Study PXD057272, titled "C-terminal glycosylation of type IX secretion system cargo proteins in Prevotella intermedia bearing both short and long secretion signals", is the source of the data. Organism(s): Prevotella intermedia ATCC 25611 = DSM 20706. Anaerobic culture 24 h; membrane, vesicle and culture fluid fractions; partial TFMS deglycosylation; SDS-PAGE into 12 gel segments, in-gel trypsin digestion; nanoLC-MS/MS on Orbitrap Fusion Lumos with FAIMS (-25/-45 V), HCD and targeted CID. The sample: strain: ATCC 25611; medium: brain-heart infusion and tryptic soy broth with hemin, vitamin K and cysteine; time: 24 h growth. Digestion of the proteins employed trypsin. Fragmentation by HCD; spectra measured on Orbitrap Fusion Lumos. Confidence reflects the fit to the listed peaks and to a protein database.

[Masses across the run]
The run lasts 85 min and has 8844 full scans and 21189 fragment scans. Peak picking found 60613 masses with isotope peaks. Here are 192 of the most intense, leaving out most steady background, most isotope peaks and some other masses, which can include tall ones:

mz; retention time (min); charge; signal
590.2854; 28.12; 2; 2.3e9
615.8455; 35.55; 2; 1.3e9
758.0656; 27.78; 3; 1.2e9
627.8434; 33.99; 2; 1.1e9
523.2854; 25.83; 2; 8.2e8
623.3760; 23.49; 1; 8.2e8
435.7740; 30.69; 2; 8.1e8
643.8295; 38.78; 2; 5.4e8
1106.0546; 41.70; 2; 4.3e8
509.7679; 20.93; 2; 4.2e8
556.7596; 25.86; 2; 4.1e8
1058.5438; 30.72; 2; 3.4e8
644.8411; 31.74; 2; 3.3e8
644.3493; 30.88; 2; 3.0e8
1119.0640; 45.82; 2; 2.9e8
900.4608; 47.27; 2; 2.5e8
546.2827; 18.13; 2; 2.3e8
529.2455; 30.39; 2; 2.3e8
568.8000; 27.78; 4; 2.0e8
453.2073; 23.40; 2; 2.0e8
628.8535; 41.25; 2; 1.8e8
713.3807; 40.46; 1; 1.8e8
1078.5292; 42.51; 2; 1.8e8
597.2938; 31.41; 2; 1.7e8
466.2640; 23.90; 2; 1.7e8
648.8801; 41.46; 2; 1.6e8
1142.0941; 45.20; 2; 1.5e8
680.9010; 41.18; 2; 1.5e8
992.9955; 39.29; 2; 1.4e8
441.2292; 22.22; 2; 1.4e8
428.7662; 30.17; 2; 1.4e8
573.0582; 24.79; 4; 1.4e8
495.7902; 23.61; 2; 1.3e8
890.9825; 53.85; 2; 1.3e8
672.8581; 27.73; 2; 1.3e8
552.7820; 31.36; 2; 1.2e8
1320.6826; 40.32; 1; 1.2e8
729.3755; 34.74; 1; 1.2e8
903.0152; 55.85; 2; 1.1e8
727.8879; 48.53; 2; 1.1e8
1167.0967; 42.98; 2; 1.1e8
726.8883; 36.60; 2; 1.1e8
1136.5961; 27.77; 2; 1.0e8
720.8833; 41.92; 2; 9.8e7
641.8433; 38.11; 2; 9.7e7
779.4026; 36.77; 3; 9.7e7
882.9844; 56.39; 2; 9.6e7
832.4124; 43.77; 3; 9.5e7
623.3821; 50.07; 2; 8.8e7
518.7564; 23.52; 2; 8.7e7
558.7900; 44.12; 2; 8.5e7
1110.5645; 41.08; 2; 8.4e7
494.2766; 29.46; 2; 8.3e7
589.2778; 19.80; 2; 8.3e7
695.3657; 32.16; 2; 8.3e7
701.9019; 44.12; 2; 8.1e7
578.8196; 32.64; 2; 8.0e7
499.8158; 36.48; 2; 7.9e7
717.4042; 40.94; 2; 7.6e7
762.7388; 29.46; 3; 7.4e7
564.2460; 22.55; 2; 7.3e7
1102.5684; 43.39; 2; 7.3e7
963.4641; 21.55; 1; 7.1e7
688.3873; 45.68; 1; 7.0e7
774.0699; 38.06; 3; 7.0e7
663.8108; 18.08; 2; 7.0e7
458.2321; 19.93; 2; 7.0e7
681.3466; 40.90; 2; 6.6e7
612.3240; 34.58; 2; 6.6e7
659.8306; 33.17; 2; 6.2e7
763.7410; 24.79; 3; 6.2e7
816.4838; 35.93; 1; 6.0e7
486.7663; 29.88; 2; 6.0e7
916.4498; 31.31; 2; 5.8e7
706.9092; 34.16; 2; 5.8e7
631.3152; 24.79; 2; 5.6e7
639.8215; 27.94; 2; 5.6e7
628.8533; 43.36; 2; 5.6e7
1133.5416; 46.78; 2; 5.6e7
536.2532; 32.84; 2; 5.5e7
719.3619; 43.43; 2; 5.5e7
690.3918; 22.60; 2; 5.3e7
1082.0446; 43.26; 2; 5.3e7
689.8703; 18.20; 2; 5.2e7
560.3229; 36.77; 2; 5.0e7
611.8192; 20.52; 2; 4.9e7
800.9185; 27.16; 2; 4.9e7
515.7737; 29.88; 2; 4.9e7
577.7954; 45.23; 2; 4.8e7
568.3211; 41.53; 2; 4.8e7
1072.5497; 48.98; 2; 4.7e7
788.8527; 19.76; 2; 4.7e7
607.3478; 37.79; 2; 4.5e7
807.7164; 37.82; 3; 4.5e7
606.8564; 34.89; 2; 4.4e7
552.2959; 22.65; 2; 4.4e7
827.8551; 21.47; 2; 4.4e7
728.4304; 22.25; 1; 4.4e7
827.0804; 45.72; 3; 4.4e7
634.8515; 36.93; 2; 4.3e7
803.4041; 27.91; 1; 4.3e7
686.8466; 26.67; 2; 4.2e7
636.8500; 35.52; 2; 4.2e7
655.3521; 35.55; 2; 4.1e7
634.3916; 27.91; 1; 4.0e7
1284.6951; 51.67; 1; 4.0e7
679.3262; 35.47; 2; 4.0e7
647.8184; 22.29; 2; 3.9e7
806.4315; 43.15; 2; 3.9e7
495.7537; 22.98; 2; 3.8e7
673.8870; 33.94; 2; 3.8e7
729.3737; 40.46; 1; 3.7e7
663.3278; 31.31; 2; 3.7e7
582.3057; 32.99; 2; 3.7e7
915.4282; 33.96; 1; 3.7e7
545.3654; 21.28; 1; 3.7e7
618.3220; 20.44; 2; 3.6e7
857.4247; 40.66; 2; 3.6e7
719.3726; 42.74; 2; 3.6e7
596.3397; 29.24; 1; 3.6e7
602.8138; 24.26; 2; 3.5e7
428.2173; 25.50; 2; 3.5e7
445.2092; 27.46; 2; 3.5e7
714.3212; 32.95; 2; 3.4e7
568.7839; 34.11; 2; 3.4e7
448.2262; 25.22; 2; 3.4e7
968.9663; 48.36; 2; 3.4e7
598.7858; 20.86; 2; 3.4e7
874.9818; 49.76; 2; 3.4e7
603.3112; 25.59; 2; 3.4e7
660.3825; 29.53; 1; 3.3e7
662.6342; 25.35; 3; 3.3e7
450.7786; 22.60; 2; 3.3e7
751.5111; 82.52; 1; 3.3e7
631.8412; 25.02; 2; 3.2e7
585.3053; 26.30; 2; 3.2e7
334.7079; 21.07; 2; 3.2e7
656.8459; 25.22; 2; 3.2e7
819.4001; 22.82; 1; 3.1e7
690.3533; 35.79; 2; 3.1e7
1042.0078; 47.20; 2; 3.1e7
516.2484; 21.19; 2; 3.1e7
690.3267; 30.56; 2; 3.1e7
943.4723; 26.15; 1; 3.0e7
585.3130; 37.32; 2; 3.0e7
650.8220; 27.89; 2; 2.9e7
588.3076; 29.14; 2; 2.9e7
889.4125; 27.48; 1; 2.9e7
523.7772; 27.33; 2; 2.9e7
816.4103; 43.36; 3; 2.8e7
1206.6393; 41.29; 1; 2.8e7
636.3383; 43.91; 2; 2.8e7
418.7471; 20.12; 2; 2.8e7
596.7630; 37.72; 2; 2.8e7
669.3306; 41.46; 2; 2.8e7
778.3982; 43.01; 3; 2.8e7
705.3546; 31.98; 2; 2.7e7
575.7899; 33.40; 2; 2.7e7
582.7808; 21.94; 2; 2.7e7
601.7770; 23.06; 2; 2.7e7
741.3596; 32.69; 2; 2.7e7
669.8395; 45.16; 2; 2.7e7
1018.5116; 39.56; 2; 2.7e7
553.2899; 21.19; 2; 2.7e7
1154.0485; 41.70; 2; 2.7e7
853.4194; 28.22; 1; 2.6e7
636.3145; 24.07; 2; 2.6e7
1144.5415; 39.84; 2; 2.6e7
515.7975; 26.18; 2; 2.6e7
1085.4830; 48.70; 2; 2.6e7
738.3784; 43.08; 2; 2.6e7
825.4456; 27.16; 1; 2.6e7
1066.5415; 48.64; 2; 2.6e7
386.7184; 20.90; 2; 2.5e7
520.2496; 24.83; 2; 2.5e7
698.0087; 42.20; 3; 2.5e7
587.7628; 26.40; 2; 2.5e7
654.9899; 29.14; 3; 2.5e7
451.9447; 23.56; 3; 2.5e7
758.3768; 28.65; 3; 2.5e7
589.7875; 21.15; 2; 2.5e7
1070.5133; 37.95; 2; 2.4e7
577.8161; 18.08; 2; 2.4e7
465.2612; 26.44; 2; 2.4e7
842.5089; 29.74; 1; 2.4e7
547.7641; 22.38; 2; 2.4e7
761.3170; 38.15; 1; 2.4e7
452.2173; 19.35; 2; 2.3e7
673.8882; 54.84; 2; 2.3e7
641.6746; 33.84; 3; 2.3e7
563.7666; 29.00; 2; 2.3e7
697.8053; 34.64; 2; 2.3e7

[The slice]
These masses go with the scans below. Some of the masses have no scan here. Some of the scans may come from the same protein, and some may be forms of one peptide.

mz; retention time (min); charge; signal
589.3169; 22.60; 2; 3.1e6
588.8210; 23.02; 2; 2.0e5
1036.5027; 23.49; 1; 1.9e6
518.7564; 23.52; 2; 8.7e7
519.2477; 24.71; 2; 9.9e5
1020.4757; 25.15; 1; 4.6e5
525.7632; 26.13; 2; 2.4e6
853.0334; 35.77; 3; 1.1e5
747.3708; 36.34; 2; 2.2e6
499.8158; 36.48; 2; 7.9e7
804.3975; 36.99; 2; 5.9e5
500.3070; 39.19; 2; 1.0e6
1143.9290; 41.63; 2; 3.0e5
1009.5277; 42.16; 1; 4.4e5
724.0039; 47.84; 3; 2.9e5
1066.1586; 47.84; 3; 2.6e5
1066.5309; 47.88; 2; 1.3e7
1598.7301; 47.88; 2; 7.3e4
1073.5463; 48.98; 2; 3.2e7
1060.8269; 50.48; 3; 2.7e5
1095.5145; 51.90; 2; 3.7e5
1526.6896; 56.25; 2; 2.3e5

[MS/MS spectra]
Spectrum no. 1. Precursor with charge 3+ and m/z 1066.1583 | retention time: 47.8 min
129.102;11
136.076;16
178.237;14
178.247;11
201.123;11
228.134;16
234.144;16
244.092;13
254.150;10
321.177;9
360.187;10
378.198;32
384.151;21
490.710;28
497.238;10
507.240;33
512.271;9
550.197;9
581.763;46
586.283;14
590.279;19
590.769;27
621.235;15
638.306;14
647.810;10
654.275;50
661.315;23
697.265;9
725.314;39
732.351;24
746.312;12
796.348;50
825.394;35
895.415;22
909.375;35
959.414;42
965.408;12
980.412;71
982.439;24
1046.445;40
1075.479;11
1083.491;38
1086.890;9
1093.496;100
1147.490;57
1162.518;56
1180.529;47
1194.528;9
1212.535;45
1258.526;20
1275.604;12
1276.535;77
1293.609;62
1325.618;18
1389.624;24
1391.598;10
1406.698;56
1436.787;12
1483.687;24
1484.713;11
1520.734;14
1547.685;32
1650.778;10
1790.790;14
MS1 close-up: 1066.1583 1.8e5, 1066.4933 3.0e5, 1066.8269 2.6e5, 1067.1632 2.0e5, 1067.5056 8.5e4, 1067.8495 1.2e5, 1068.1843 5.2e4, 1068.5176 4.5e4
Candidate: KGSSPEC[Carbamidomethyl]YAISLLNEGTIETSYAAM[Oxidation]EGSSK [confident, 99%]
From: Outer membrane lipoprotein Omp28 (PI172_0079, A0AAD1F679)
Fragment ions: y1-H2O = 129.10; immonium Y = 136.08; internal IS = 201.12; internal LN = 228.13; y2 = 234.14; internal NE = 244.09; y3 = 321.18; b4 = 360.19; y4 = 378.20; b9++ = 490.71; y5 = 507.24; internal PEC[Carbamidomethyl]Y = 550.20; b11-H2O++ = 581.76; b6 = 586.28; y6-CH4SO = 590.28; b11++ = 590.77; internal PEC[Carbamidomethyl]YA = 621.24; b12-H2O++ = 638.31; y6 = 654.28; y7-CH4SO = 661.32; y7 = 725.31; y8-CH4SO = 732.35; b7 = 746.31; y8 = 796.35; b15++ = 825.39; b17-H2O++ = 895.42; b8 = 909.38; y9 = 959.41; b9 = 980.41; y10-CH4SO = 982.44; y10 = 1046.45; b10-H2O = 1075.48; y11-CH4SO = 1083.49; b10 = 1093.50; y11 = 1147.49; b11-H2O = 1162.52; b11 = 1180.53; y12-CH4SO = 1212.54; y12-H2O = 1258.53; b12-H2O = 1275.60; y12 = 1276.54; b12 = 1293.61; y13-CH4SO = 1325.62; y13 = 1389.62; b13 = 1406.70; y15-CH4SO = 1483.69; b14 = 1520.73; y15 = 1547.69

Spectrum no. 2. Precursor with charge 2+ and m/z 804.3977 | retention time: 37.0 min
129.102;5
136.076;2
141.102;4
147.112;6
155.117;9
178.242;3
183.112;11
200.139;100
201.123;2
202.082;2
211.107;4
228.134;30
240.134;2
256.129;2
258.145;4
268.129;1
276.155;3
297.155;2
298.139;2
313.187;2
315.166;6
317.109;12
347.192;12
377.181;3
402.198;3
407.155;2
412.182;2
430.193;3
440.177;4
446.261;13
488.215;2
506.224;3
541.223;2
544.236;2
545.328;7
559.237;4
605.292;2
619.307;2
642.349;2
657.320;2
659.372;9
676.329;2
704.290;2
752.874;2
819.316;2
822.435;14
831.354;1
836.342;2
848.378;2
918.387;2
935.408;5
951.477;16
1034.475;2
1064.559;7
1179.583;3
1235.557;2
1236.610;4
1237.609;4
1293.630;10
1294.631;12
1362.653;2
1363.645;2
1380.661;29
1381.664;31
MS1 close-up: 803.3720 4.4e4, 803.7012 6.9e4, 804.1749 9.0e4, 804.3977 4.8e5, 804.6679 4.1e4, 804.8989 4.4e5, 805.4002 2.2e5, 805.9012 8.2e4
Candidate: NISGGDIEYNVVAEK [confident, 99%]
From: Outer membrane lipoprotein Omp28 (PI172_0079, A0AAD1F679)
Fragment ions: y1-H2O = 129.10; immonium Y = 136.08; y1 = 147.11; internal IS-H2O = 183.11; a2 = 200.14; internal IS = 201.12; internal SGG = 202.08; b2-NH3 = 211.11; b2 = 228.13; y2-H2O = 258.15; y2 = 276.16; b3-H2O = 297.16; b3-NH3 = 298.14; internal NVV = 313.19; b3 = 315.17; internal SGGD = 317.11; y3 = 347.19; internal YNV = 377.18; internal EYN = 407.16; b5-NH3 = 412.18; y4 = 446.26; internal EYNV = 506.22; b6 = 544.24; y5 = 545.33; y6-NH3 = 642.35; b7 = 657.32; y6 = 659.37; y7 = 822.44; y8 = 951.48; y9 = 1064.56; y10 = 1179.58; y11 = 1236.61; y11 M+1 = 1237.61; y12 = 1293.63; y12 M+1 = 1294.63; y13-H2O = 1362.65; y13-NH3 = 1363.65; y13 = 1380.66; y13 M+1 = 1381.66

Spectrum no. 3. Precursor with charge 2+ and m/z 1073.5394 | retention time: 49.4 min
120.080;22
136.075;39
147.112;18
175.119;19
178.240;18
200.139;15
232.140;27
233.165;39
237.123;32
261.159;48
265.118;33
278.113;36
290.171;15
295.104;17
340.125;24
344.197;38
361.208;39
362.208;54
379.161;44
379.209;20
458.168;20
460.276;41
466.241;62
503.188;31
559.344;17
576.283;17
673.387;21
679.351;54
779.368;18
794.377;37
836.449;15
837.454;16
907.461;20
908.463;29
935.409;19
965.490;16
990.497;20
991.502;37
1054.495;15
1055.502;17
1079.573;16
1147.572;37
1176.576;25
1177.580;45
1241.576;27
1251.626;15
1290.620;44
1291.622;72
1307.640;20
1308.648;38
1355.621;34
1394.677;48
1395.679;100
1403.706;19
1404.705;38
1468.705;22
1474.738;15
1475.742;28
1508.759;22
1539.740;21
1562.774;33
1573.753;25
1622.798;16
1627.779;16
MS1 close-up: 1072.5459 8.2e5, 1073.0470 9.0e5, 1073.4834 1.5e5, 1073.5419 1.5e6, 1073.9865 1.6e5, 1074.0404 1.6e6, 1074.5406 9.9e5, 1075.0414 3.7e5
Candidate: LFTYNISGGDIEYNVVAE[Methyl]K [probable, 90%]
From: Outer membrane lipoprotein Omp28 (PI172_0079, A0AAD1F679)
Fragment ions: immonium F = 120.08; immonium Y = 136.08; y1 = 147.11; a2 = 233.17; b2 = 261.16; y2 = 290.17; b3-H2O = 344.20; y3 = 361.21; b3 = 362.21; internal TYN = 379.16; y4 = 460.28; y5 = 559.34; y6 = 673.39; y7 = 836.45; y7 M+1 = 837.45; y8 = 965.49; y10-NH3 = 1176.58; y12-NH3 = 1290.62; y12 = 1307.64; y13 = 1394.68

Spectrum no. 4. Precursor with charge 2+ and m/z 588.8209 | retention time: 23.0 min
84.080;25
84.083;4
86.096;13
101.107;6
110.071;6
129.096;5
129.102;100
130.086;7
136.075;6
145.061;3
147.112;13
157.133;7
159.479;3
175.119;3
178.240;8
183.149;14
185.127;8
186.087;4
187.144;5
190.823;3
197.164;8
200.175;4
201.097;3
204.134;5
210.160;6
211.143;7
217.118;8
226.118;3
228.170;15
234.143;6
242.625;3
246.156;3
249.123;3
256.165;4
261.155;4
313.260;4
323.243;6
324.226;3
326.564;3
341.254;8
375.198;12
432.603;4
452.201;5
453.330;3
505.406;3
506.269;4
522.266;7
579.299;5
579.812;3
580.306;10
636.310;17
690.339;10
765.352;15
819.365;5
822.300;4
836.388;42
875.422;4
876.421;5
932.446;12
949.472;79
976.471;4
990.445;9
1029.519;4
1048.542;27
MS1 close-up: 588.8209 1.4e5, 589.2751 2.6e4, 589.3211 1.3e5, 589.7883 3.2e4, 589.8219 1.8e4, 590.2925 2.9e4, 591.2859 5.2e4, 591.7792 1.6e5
Candidate: KVIAENFNGGK [confident, 99%]
From: Outer membrane lipoprotein Omp28 (PI172_0079, A0AAD1F679)
Fragment ions: immonium K-NH3 = 84.08; immonium L/I = 86.10; a1 = 101.11; y1-H2O = 129.10; y1-NH3 = 130.09; y1 = 147.11; internal IA-CO = 157.13; internal IA = 185.13; a2 = 200.18; y2 = 204.13; b2-H2O = 210.16; b2-NH3 = 211.14; b2 = 228.17; y3 = 261.16; a3 = 313.26; b3-H2O = 323.24; b3-NH3 = 324.23; b3 = 341.25; y4 = 375.20; y5 = 522.27; p-H2O++ = 579.81; p-NH3++ = 580.31; y6 = 636.31; y7 = 765.35; y8-NH3 = 819.37; y8 = 836.39; y9-NH3 = 932.45; y9 = 949.47; y10 = 1048.54

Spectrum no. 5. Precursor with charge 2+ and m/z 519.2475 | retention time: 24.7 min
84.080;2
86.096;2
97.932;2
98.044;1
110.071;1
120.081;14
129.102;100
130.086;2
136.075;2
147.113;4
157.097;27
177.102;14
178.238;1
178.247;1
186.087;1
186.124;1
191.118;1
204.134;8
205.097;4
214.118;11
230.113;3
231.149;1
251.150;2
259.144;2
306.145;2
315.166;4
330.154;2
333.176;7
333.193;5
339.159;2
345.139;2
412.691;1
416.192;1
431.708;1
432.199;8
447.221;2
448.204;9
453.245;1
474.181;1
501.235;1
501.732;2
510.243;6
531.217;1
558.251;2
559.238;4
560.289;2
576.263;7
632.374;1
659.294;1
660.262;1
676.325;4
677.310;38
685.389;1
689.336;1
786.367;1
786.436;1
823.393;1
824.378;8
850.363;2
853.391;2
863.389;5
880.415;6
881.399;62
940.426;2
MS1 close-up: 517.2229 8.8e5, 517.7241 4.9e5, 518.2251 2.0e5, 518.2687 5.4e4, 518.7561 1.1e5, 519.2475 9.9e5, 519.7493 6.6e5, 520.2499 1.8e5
Candidate: GVGFTQN[Deamidated]EGK [probable, 90%] / GVGFTQ[Deamidated]NEGK [unlikely, 5%]
From: Outer membrane lipoprotein Omp28 (PI172_0079, A0AAD1F679)
Fragment ions for the leading candidate: immonium K-NH3 = 84.08; immonium F = 120.08; a2 = 129.10; y1-NH3 = 130.09; y1 = 147.11; b2 = 157.10; internal GF-CO = 177.10; a3 = 186.12; y2 = 204.13; internal GF = 205.10; b3 = 214.12; internal TQ = 230.11; internal GFT = 306.15; y3-H2O = 315.17; y6-H2O++ = 330.15; y3 = 333.18; y6++ = 339.16; internal TQN[Deamidated] = 345.14; y7++ = 412.69; y8-H2O++ = 432.20; y4 = 448.20; internal TQN[Deamidated]E = 474.18; p-H2O++ = 510.24; y5-H2O = 558.25; y5-NH3 = 559.24; y5 = 576.26; y6-H2O = 659.29; y6 = 677.31; y7 = 824.38; y8-H2O = 863.39; y8 = 881.40

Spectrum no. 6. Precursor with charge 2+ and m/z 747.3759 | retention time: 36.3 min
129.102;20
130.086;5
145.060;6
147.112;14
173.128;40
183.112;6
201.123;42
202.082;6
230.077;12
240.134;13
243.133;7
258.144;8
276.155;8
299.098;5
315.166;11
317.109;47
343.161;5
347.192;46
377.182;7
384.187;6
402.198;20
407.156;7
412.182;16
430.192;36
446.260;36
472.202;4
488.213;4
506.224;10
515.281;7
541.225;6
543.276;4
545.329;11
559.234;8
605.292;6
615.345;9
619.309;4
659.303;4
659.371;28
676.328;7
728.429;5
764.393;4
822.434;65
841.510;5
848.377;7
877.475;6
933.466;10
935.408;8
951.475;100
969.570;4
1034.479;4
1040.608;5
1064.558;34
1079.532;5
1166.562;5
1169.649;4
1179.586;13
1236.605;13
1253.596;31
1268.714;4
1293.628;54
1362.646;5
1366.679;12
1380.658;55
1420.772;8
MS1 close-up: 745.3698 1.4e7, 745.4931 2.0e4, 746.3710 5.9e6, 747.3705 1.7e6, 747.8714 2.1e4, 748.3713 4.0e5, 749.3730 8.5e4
Compared with scan 2, the neutral mass is about 114.04 Da lighter. The peaks in common include scan 2's y6, y7, y8, y9, y10, y11, y12 and y13. Shifted by that mass: scan 2's b3 to 201.12 (b2 here), b6 to 430.19 (b5 here), b7 to 543.28 (b6 here).
Candidate: ISGGDIEYNVVAEK [confident, 99%]
From: Outer membrane lipoprotein Omp28 (PI172_0079, A0AAD1F679)
Fragment ions: y1-H2O = 129.10; y1-NH3 = 130.09; internal SG = 145.06; y1 = 147.11; a2 = 173.13; b2-H2O = 183.11; b2 = 201.12; internal SGG = 202.08; internal GGD = 230.08; b3-H2O = 240.13; internal IE = 243.13; b3 = 258.14; y2 = 276.16; b4 = 315.17; internal SGGD = 317.11; internal GGDI = 343.16; y3 = 347.19; internal YNV = 377.18; a5 = 402.20; internal EYN = 407.16; b5-H2O = 412.18; b5 = 430.19; y4 = 446.26; internal EYNV = 506.22; a6 = 515.28; b6 = 543.28; y5 = 545.33; y6 = 659.37; y7 = 822.43; y8-H2O = 933.47; y8 = 951.48; y9 = 1064.56; y10 = 1179.59; y11 = 1236.61; y12 = 1293.63; y13-H2O = 1362.65; y13 = 1380.66

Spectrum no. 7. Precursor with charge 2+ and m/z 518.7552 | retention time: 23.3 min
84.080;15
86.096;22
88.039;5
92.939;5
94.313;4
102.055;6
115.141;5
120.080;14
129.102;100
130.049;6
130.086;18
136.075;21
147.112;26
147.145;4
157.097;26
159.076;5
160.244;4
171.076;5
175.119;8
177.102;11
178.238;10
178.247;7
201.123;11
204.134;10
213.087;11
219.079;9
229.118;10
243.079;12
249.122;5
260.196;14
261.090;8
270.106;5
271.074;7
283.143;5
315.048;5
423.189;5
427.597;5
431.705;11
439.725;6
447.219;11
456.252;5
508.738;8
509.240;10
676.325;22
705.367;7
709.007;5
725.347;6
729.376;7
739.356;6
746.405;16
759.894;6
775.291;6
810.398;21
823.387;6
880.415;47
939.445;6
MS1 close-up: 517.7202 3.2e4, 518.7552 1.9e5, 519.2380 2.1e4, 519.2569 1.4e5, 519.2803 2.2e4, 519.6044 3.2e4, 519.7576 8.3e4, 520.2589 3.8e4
Compared with scan 5, the neutral mass is about 0.98 Da lighter. Recurring here: scan 5's b2, y1 and y2. Moved by the same mass: that scan's y4 to 447.22, y6 to 676.33, y7 to 823.39, y8 to 880.42.
Candidate: GVGFTQNEGK [confident, 99%]
From: Outer membrane lipoprotein Omp28 (PI172_0079, A0AAD1F679)
Fragment ions: immonium K-NH3 = 84.08; immonium E = 102.06; immonium F = 120.08; a2 = 129.10; y1-NH3 = 130.09; y1 = 147.11; b2 = 157.10; y2 = 204.13; internal FT = 249.12; y8-H2O++ = 431.71; y4 = 447.22; y6 = 676.33; y7 = 823.39; y8 = 880.42

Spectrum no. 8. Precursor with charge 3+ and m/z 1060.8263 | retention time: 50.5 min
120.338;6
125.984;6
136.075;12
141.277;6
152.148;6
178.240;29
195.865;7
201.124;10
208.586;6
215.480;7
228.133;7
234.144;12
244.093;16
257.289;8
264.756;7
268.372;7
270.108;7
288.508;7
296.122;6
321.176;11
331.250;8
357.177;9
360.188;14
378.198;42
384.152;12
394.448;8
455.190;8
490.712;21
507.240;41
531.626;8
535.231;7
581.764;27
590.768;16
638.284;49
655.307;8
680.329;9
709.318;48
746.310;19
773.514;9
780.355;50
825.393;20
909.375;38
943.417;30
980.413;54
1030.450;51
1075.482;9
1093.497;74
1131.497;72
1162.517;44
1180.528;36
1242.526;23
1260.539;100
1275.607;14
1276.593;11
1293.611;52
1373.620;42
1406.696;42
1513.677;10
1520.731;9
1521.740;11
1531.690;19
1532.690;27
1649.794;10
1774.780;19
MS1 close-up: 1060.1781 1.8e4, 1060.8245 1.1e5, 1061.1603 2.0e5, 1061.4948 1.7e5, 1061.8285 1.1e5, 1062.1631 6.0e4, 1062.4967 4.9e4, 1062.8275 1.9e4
Compared with scan 1, the neutral mass is about 16.00 Da lighter. The peaks in common include that scan's b12, b13, b14, b15++, y2, y3, y4 and y5. Shifted by that mass: that scan's y6 to 638.28, y7 to 709.32, y8 to 780.36, y9 to 943.42, y10 to 1030.45.
Candidate: KGSSPEC[Carbamidomethyl]YAISLLNEGTIETSYAAMEGSSK [confident, 99%]
From: Outer membrane lipoprotein Omp28 (PI172_0079, A0AAD1F679)
Fragment ions: immonium Y = 136.08; internal IS = 201.12; internal LN = 228.13; y2 = 234.14; internal NE = 244.09; y3 = 321.18; internal LNE = 357.18; b4 = 360.19; y4 = 378.20; b8++ = 455.19; b9++ = 490.71; y5 = 507.24; b11-H2O++ = 581.76; b11++ = 590.77; y6 = 638.28; y7 = 709.32; b7 = 746.31; y8 = 780.36; b15++ = 825.39; b8 = 909.38; y9 = 943.42; b9 = 980.41; y10 = 1030.45; b10-H2O = 1075.48; b10 = 1093.50; y11 = 1131.50; b11-H2O = 1162.52; b11 = 1180.53; y12-H2O = 1242.53; y12 = 1260.54; b12-H2O = 1275.61; b12-NH3 = 1276.59; b12 = 1293.61; y13 = 1373.62; b13 = 1406.70; y15-H2O = 1513.68; b14 = 1520.73; b14 M+1 = 1521.74; y15 = 1531.69; y15 M+1 = 1532.69; b15 = 1649.79; y17 = 1774.78

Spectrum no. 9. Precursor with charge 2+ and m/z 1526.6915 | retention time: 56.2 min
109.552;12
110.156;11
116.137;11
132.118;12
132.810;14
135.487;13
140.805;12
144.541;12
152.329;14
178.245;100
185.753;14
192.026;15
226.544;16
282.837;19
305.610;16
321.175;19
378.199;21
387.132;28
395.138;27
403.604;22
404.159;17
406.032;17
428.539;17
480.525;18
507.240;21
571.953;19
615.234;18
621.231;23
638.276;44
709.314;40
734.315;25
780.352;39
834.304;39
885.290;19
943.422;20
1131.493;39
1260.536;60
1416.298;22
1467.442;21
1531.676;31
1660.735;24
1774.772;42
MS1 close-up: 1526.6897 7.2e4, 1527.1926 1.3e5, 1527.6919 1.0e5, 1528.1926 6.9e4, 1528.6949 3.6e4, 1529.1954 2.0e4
Relative to scan 8, the neutral mass is about 128.09 Da lighter. The peaks in common include scan 8's y6, y7, y8, y9, y11, y12, y15 and y17.
Candidate: GSSPEC[Carbamidomethyl]YAISLLNEGTIETSYAAMEGSSK [probable, 90%]
From: Outer membrane lipoprotein Omp28 (PI172_0079, A0AAD1F679)
Fragment ions: y3 = 321.18; y4 = 378.20; internal PEC[Carbamidomethyl] = 387.13; internal C[Carbamidomethyl]YA = 395.14; y5 = 507.24; internal PEC[Carbamidomethyl]YA = 621.23; y6 = 638.28; y7 = 709.31; internal PEC[Carbamidomethyl]YAI = 734.32; y8 = 780.35; b8-H2O = 834.30; y9 = 943.42; y11 = 1131.49; y12 = 1260.54; y15 = 1531.68; y16 = 1660.74; y17 = 1774.77

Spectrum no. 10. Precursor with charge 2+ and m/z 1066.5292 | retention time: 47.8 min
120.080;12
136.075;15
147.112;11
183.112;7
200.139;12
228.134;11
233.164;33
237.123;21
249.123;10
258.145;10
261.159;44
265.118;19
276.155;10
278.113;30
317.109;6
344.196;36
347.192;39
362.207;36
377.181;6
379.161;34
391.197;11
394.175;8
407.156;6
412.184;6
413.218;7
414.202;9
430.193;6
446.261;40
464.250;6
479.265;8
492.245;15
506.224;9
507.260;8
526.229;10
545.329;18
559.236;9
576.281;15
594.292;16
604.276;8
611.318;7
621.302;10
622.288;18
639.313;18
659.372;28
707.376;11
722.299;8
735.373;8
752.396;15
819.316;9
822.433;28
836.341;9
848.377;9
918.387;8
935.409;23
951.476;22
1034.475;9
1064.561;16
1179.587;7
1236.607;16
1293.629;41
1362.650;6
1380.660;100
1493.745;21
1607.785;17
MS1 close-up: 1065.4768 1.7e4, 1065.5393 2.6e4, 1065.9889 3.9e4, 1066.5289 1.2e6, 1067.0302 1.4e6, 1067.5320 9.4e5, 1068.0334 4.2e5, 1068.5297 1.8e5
Relative to scan 3, the neutral mass is about 14.02 Da lighter. Shared peaks include that scan's b2, b3 and y1. Moved by the same mass: scan 3's y2 to 276.16, y3 to 347.19, y4 to 446.26, y5 to 545.33, y6 to 659.37.
Candidate: LFTYNISGGDIEYNVVAEK [confident, 99%]
From: Outer membrane lipoprotein Omp28 (PI172_0079, A0AAD1F679)
Fragment ions: immonium F = 120.08; immonium Y = 136.08; y1 = 147.11; internal NI-CO = 200.14; internal NI = 228.13; a2 = 233.16; internal TY-CO = 237.12; internal FT = 249.12; y2-H2O = 258.15; b2 = 261.16; internal TY = 265.12; y2 = 276.16; internal YN = 278.11; internal SGGD = 317.11; b3-H2O = 344.20; y3 = 347.19; b3 = 362.21; internal YNV = 377.18; internal TYN = 379.16; internal YNI = 391.20; internal FTY-H2O = 394.18; internal EYN = 407.16; internal FTY = 412.18; y4 = 446.26; internal TYNI = 492.25; internal EYNV = 506.22; b4-H2O = 507.26; internal FTYN = 526.23; y5 = 545.33; a5 = 611.32; b5-H2O = 621.30; b5-NH3 = 622.29; b5 = 639.31; y6 = 659.37; b6-NH3 = 735.37; b6 = 752.40; y7 = 822.43; y8 = 951.48; y9 = 1064.56; y10 = 1179.59; y11 = 1236.61; y12 = 1293.63; y13-H2O = 1362.65; y13 = 1380.66; y14 = 1493.75; y15 = 1607.79

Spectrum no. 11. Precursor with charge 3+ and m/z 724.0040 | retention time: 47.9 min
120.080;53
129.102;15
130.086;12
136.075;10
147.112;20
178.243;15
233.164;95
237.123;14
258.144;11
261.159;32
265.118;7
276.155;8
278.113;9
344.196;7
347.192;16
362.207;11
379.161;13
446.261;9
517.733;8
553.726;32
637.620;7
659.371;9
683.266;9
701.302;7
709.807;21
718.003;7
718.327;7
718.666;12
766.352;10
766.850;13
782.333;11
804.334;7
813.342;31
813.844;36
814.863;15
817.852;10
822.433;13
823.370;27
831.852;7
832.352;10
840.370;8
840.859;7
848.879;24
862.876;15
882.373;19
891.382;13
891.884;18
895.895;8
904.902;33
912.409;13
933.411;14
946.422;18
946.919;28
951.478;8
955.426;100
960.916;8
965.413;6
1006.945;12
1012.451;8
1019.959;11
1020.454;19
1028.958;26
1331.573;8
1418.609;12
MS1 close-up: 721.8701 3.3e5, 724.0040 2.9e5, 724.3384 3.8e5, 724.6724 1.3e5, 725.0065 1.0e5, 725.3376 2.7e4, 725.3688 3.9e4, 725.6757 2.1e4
Relative to scan 10, the neutral mass is about 37.95 Da heavier. Recurring here: scan 10's b3, y1, y2, y3, y4, y6, y7 and y8. Shifted by that mass: scan 10's y12 to 1331.57, y13 to 1418.61.
Candidate: LFTYNISGGDIEYNVVAEK, carrying a calcium ion in place of two protons (+37.947 Da) at an undetermined site [probable, 90%]
From: Outer membrane lipoprotein Omp28 (PI172_0079, A0AAD1F679)
Fragment ions: immonium F = 120.08; y1-H2O = 129.10; y1-NH3 = 130.09; immonium Y = 136.08; y1 = 147.11; a2 = 233.16; internal TY-CO = 237.12; y2-H2O = 258.14; b2 = 261.16; internal TY = 265.12; y2 = 276.16; internal YN = 278.11; b3-H2O = 344.20; y3 = 347.19; b3 = 362.21; internal TYN = 379.16; y4 = 446.26; y6 = 659.37; y13++ = 709.81; p-H2O+++ = 718.00; p-NH3+++ = 718.33; p-NH3+++ M+1 = 718.67; y14++ = 766.35; y14++ M+1 = 766.85; y15-NH3++ = 814.86; y7 = 822.43; y15++ = 823.37; y16-H2O++ = 895.90; y16++ = 904.90; y17-H2O++ = 946.42; y17-NH3++ = 946.92; y8 = 951.48; y17++ = 955.43; y18-H2O++ = 1019.96; y18-NH3++ = 1020.45; y18++ = 1028.96; y12 = 1331.57; y13 = 1418.61

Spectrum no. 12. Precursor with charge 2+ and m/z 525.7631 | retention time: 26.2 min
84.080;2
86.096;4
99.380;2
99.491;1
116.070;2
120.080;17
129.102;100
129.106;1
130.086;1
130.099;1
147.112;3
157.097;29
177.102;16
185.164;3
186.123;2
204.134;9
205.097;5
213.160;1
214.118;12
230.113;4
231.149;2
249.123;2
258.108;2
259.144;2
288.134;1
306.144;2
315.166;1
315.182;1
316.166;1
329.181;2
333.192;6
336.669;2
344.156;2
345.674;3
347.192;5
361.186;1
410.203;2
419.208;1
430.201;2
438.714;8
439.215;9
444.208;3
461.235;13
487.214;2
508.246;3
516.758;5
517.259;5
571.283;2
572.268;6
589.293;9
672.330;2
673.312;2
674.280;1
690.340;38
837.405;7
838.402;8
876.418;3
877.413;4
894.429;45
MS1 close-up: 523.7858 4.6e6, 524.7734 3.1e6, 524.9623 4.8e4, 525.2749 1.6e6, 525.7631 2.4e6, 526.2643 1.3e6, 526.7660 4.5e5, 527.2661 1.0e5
Relative to scan 7, the neutral mass is about 14.02 Da heavier. The peaks in common include scan 7's b2, y1 and y2. Moved by the same mass: scan 7's y4 to 461.24, y6 to 690.34, y7 to 837.41, y8 to 894.43.
Candidate: GVGFTQNE[Methyl]GK [probable, 90%]
From: Outer membrane lipoprotein Omp28 (PI172_0079, A0AAD1F679)
Fragment ions: immonium K-NH3 = 84.08; immonium F = 120.08; a2 = 129.10; y1-NH3 = 130.09; y1 = 147.11; b2 = 157.10; internal GF-CO = 177.10; a3 = 186.12; y2 = 204.13; internal GF = 205.10; b3 = 214.12; internal TQ = 230.11; internal FT = 249.12; internal NE[Methyl] = 258.11; internal GFT-H2O = 288.13; internal GFT = 306.14; y3-H2O = 329.18; a4 = 333.19; y6-H2O++ = 336.67; internal TQN = 344.16; y6++ = 345.67; y3 = 347.19; b4 = 361.19; y7-H2O++ = 410.20; y7++ = 419.21; y8-H2O++ = 438.71; y8-H2O++ M+1 = 439.22; y4-NH3 = 444.21; y4 = 461.24; internal TQNE[Methyl] = 487.21; p-H2O++ = 516.76; p-H2O++ M+1 = 517.26; y5-H2O = 571.28; y5-NH3 = 572.27; y5 = 589.29; y6-H2O = 672.33; y6-NH3 = 673.31; y6 = 690.34; y7 = 837.41; y8-H2O = 876.42; y8 = 894.43

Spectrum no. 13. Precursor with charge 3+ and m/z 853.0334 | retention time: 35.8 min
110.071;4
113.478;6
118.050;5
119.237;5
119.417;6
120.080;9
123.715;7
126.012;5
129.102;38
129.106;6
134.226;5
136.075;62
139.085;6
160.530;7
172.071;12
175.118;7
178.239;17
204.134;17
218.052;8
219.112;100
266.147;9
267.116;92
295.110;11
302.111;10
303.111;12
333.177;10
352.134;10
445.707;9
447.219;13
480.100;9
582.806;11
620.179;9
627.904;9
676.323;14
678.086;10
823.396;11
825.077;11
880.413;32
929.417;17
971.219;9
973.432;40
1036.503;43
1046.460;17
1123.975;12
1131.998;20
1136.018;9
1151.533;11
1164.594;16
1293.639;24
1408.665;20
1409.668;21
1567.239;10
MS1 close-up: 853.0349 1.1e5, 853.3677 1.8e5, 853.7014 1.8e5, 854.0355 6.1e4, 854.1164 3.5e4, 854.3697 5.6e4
Against scan 7, the neutral mass is about 1520.58 Da heavier. Shared peaks include that scan's y2, y4, y6, y7 and y8.
Candidate: YMGNFSGDNYN[Deamidated]EKGVGFTQNEGK [probable, 90%] / YMGNFSGDN[Deamidated]YNEKGVGFTQNEGK [unlikely, 5%]
From: Outer membrane lipoprotein Omp28 (PI172_0079, A0AAD1F679)
Fragment ions for the leading candidate: immonium F = 120.08; y1-H2O = 129.10; immonium Y = 136.08; internal GN = 172.07; y2 = 204.13; a2 = 267.12; b2 = 295.11; internal MGN = 303.11; y3 = 333.18; b3 = 352.13; y4 = 447.22; y11++ = 582.81; y6 = 676.32; y7 = 823.40; y8 = 880.41; y17++ = 929.42; y10 = 1036.50; y19++ = 1046.46; y21++ = 1132.00; y11 = 1164.59; y12 = 1293.64; y13 = 1408.67; y13 M+1 = 1409.67

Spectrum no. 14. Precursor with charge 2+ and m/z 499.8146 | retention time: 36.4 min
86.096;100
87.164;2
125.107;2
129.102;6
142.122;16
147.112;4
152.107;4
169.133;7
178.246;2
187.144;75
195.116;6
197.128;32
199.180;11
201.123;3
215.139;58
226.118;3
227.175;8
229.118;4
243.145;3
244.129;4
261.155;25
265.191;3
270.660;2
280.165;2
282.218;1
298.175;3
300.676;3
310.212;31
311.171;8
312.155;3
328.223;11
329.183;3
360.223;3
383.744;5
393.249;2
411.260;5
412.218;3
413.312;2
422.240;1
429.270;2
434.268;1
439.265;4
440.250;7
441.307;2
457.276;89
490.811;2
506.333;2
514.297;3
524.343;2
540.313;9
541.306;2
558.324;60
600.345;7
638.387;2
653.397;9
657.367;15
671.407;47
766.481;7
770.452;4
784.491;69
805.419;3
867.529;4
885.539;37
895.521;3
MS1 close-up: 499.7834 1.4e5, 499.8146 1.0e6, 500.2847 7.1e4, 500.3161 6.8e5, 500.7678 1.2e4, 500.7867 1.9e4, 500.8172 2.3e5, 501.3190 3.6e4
Candidate: ITLLTPVNK [possible, 50%] / LTLLTPVNK [possible, 50%]
From: Outer membrane lipoprotein Omp28 (PI172_0079, A0AAD1F679)
Fragment ions for the leading candidate: immonium L/I = 86.10; y1-H2O = 129.10; y1 = 147.11; a2 = 187.14; b2-H2O = 197.13; internal LL-CO = 199.18; b2 = 215.14; internal LL = 227.18; y2-H2O = 243.15; y2-NH3 = 244.13; y2 = 261.16; y5-H2O++ = 270.66; internal TPV-H2O = 280.17; internal TPV = 298.18; b3-H2O = 310.21; internal PVN = 311.17; b3 = 328.22; y3 = 360.22; y7-H2O++ = 383.74; internal LTPV = 411.26; internal TPVN = 412.22; a4 = 413.31; internal TLLT = 429.27; y8-H2O++ = 434.27; y4-H2O = 439.27; y4-NH3 = 440.25; b4 = 441.31; y4 = 457.28; p-H2O++ = 490.81; b5-H2O = 524.34; y5-H2O = 540.31; y5 = 558.32; y6-H2O = 653.40; y6 = 671.41; y7-H2O = 766.48; y7 = 784.49; y8-H2O = 867.53; y8 = 885.54

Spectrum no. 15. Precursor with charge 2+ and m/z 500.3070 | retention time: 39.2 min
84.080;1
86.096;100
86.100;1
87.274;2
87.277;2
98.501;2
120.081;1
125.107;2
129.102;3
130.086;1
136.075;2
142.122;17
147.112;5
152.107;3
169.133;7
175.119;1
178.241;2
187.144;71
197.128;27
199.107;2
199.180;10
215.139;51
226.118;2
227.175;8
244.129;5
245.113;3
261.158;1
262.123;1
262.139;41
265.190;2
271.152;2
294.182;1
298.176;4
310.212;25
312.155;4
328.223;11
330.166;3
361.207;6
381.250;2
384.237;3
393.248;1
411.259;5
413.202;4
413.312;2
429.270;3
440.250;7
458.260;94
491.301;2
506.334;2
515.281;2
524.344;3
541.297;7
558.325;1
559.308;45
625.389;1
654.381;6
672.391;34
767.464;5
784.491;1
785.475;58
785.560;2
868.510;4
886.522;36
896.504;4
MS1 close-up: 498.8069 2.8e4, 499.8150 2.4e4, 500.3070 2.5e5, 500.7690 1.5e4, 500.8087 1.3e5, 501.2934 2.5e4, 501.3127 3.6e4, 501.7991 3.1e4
Candidate: ITLLTPVN[Deamidated]K [possible, 50%] / LTLLTPVN[Deamidated]K [possible, 50%]
From: Outer membrane lipoprotein Omp28 (PI172_0079, A0AAD1F679)
Fragment ions for the leading candidate: immonium K-NH3 = 84.08; immonium L/I = 86.10; y1-H2O = 129.10; y1-NH3 = 130.09; y1 = 147.11; a2 = 187.14; b2-H2O = 197.13; internal TP = 199.11; internal LL-CO = 199.18; b2 = 215.14; internal LL = 227.18; y2-H2O = 244.13; y2-NH3 = 245.11; y2 = 262.14; y5-H2O++ = 271.15; internal TPV = 298.18; b3-H2O = 310.21; internal PVN[Deamidated] = 312.16; b3 = 328.22; y3 = 361.21; y7-H2O++ = 384.24; internal LTPV = 411.26; internal TPVN[Deamidated] = 413.20; internal TLLT = 429.27; y4-H2O = 440.25; y4 = 458.26; p-H2O++ = 491.30; b5-H2O = 524.34; y5-H2O = 541.30; y5 = 559.31; y6-H2O = 654.38; y6 = 672.39; y7-H2O = 767.46; y7 = 785.48; y8-H2O = 868.51; y8 = 886.52

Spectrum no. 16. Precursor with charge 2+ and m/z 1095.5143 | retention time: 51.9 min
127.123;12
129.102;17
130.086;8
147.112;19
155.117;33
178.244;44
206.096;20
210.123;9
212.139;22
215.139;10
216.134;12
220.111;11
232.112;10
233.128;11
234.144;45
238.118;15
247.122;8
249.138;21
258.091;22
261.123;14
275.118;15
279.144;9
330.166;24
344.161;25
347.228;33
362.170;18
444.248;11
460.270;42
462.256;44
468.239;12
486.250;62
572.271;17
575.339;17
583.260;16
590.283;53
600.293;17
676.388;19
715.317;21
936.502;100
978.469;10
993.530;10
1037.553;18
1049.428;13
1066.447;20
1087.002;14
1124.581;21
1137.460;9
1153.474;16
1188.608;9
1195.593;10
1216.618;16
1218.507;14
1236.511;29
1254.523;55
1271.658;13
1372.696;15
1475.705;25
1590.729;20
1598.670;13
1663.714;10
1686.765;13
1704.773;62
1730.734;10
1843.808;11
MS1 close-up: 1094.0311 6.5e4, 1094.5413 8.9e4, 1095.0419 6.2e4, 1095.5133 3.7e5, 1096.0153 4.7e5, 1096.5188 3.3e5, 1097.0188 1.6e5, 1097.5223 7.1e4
Candidate: KGWND[Carbamidomethyl]C[Carbamidomethyl]TFSTPYTLDLSK [likely, 70%] / K[Carbamidomethyl]GWNDC[Carbamidomethyl]TFSTPYTLDLSK [unlikely, 20%]
From: Outer membrane lipoprotein Omp28 (PI172_0079, A0AAD1F679)
Fragment ions for the leading candidate: y1-H2O = 129.10; y1-NH3 = 130.09; y1 = 147.11; internal TL = 215.14; y2-H2O = 216.13; internal PY-CO = 233.13; y2 = 234.14; internal PY = 261.12; internal TLD = 330.17; internal TPY-H2O = 344.16; y3 = 347.23; internal TPY = 362.17; y4-H2O = 444.25; y4 = 462.26; b4-H2O = 468.24; b4 = 486.25; y5 = 575.34; internal PYTLD = 590.28; y6 = 676.39; y8 = 936.50; y9 = 1037.55; b8-NH3 = 1049.43; b8 = 1066.45; p-NH3++ = 1087.00; y10 = 1124.58; b9 = 1153.47; b10-H2O = 1236.51; b10 = 1254.52; y11 = 1271.66; y12 = 1372.70; b13-NH3 = 1598.67; y14-H2O = 1686.77; y14 = 1704.77; b15 = 1843.81

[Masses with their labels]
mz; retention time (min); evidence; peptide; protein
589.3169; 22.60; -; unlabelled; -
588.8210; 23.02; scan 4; KVIAENFNGGK; Outer membrane lipoprotein Omp28 (A0AAD1F679)
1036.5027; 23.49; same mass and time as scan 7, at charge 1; GVGFTQNEGK; Outer membrane lipoprotein Omp28 (A0AAD1F679)
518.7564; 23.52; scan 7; GVGFTQNEGK; Outer membrane lipoprotein Omp28 (A0AAD1F679)
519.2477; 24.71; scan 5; GVGFTQN[Deamidated]EGK (site uncertain); Outer membrane lipoprotein Omp28 (A0AAD1F679)
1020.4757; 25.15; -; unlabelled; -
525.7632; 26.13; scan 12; GVGFTQNE[Methyl]GK; Outer membrane lipoprotein Omp28 (A0AAD1F679)
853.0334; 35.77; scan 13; YMGNFSGDNYN[Deamidated]EKGVGFTQNEGK (site uncertain); Outer membrane lipoprotein Omp28 (A0AAD1F679)
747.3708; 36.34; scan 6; ISGGDIEYNVVAEK; Outer membrane lipoprotein Omp28 (A0AAD1F679)
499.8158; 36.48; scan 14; ITLLTPVNK (I or L uncertain); Outer membrane lipoprotein Omp28 (A0AAD1F679)
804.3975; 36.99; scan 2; NISGGDIEYNVVAEK; Outer membrane lipoprotein Omp28 (A0AAD1F679)
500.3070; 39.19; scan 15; ITLLTPVN[Deamidated]K (I or L uncertain); Outer membrane lipoprotein Omp28 (A0AAD1F679)
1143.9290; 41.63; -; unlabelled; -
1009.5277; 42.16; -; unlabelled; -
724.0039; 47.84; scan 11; LFTYNISGGDIEYNVVAEK, carrying a calcium ion in place of two protons (+37.947 Da) at an undetermined site; Outer membrane lipoprotein Omp28 (A0AAD1F679)
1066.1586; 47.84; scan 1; KGSSPEC[Carbamidomethyl]YAISLLNEGTIETSYAAM[Oxidation]EGSSK; Outer membrane lipoprotein Omp28 (A0AAD1F679)
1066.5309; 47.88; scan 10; LFTYNISGGDIEYNVVAEK; Outer membrane lipoprotein Omp28 (A0AAD1F679)
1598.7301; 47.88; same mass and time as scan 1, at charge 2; KGSSPEC[Carbamidomethyl]YAISLLNEGTIETSYAAM[Oxidation]EGSSK; Outer membrane lipoprotein Omp28 (A0AAD1F679)
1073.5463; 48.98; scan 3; LFTYNISGGDIEYNVVAE[Methyl]K; Outer membrane lipoprotein Omp28 (A0AAD1F679)
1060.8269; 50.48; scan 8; KGSSPEC[Carbamidomethyl]YAISLLNEGTIETSYAAMEGSSK; Outer membrane lipoprotein Omp28 (A0AAD1F679)
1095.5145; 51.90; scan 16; KGWND[Carbamidomethyl]C[Carbamidomethyl]TFSTPYTLDLSK (site uncertain); Outer membrane lipoprotein Omp28 (A0AAD1F679)
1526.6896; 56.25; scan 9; GSSPEC[Carbamidomethyl]YAISLLNEGTIETSYAAMEGSSK; Outer membrane lipoprotein Omp28 (A0AAD1F679)

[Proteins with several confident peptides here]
- Scans 1, 2, 3, 4, 5, 6, 7, 8, 9, 10, 11, 12, 13, 14, 15 and 16: 10 peptides of Outer membrane lipoprotein Omp28 (PI172_0079, A0AAD1F679). These scans cover residues 47-88, 108-126, 133-150 and 164-193 of its 628 residues.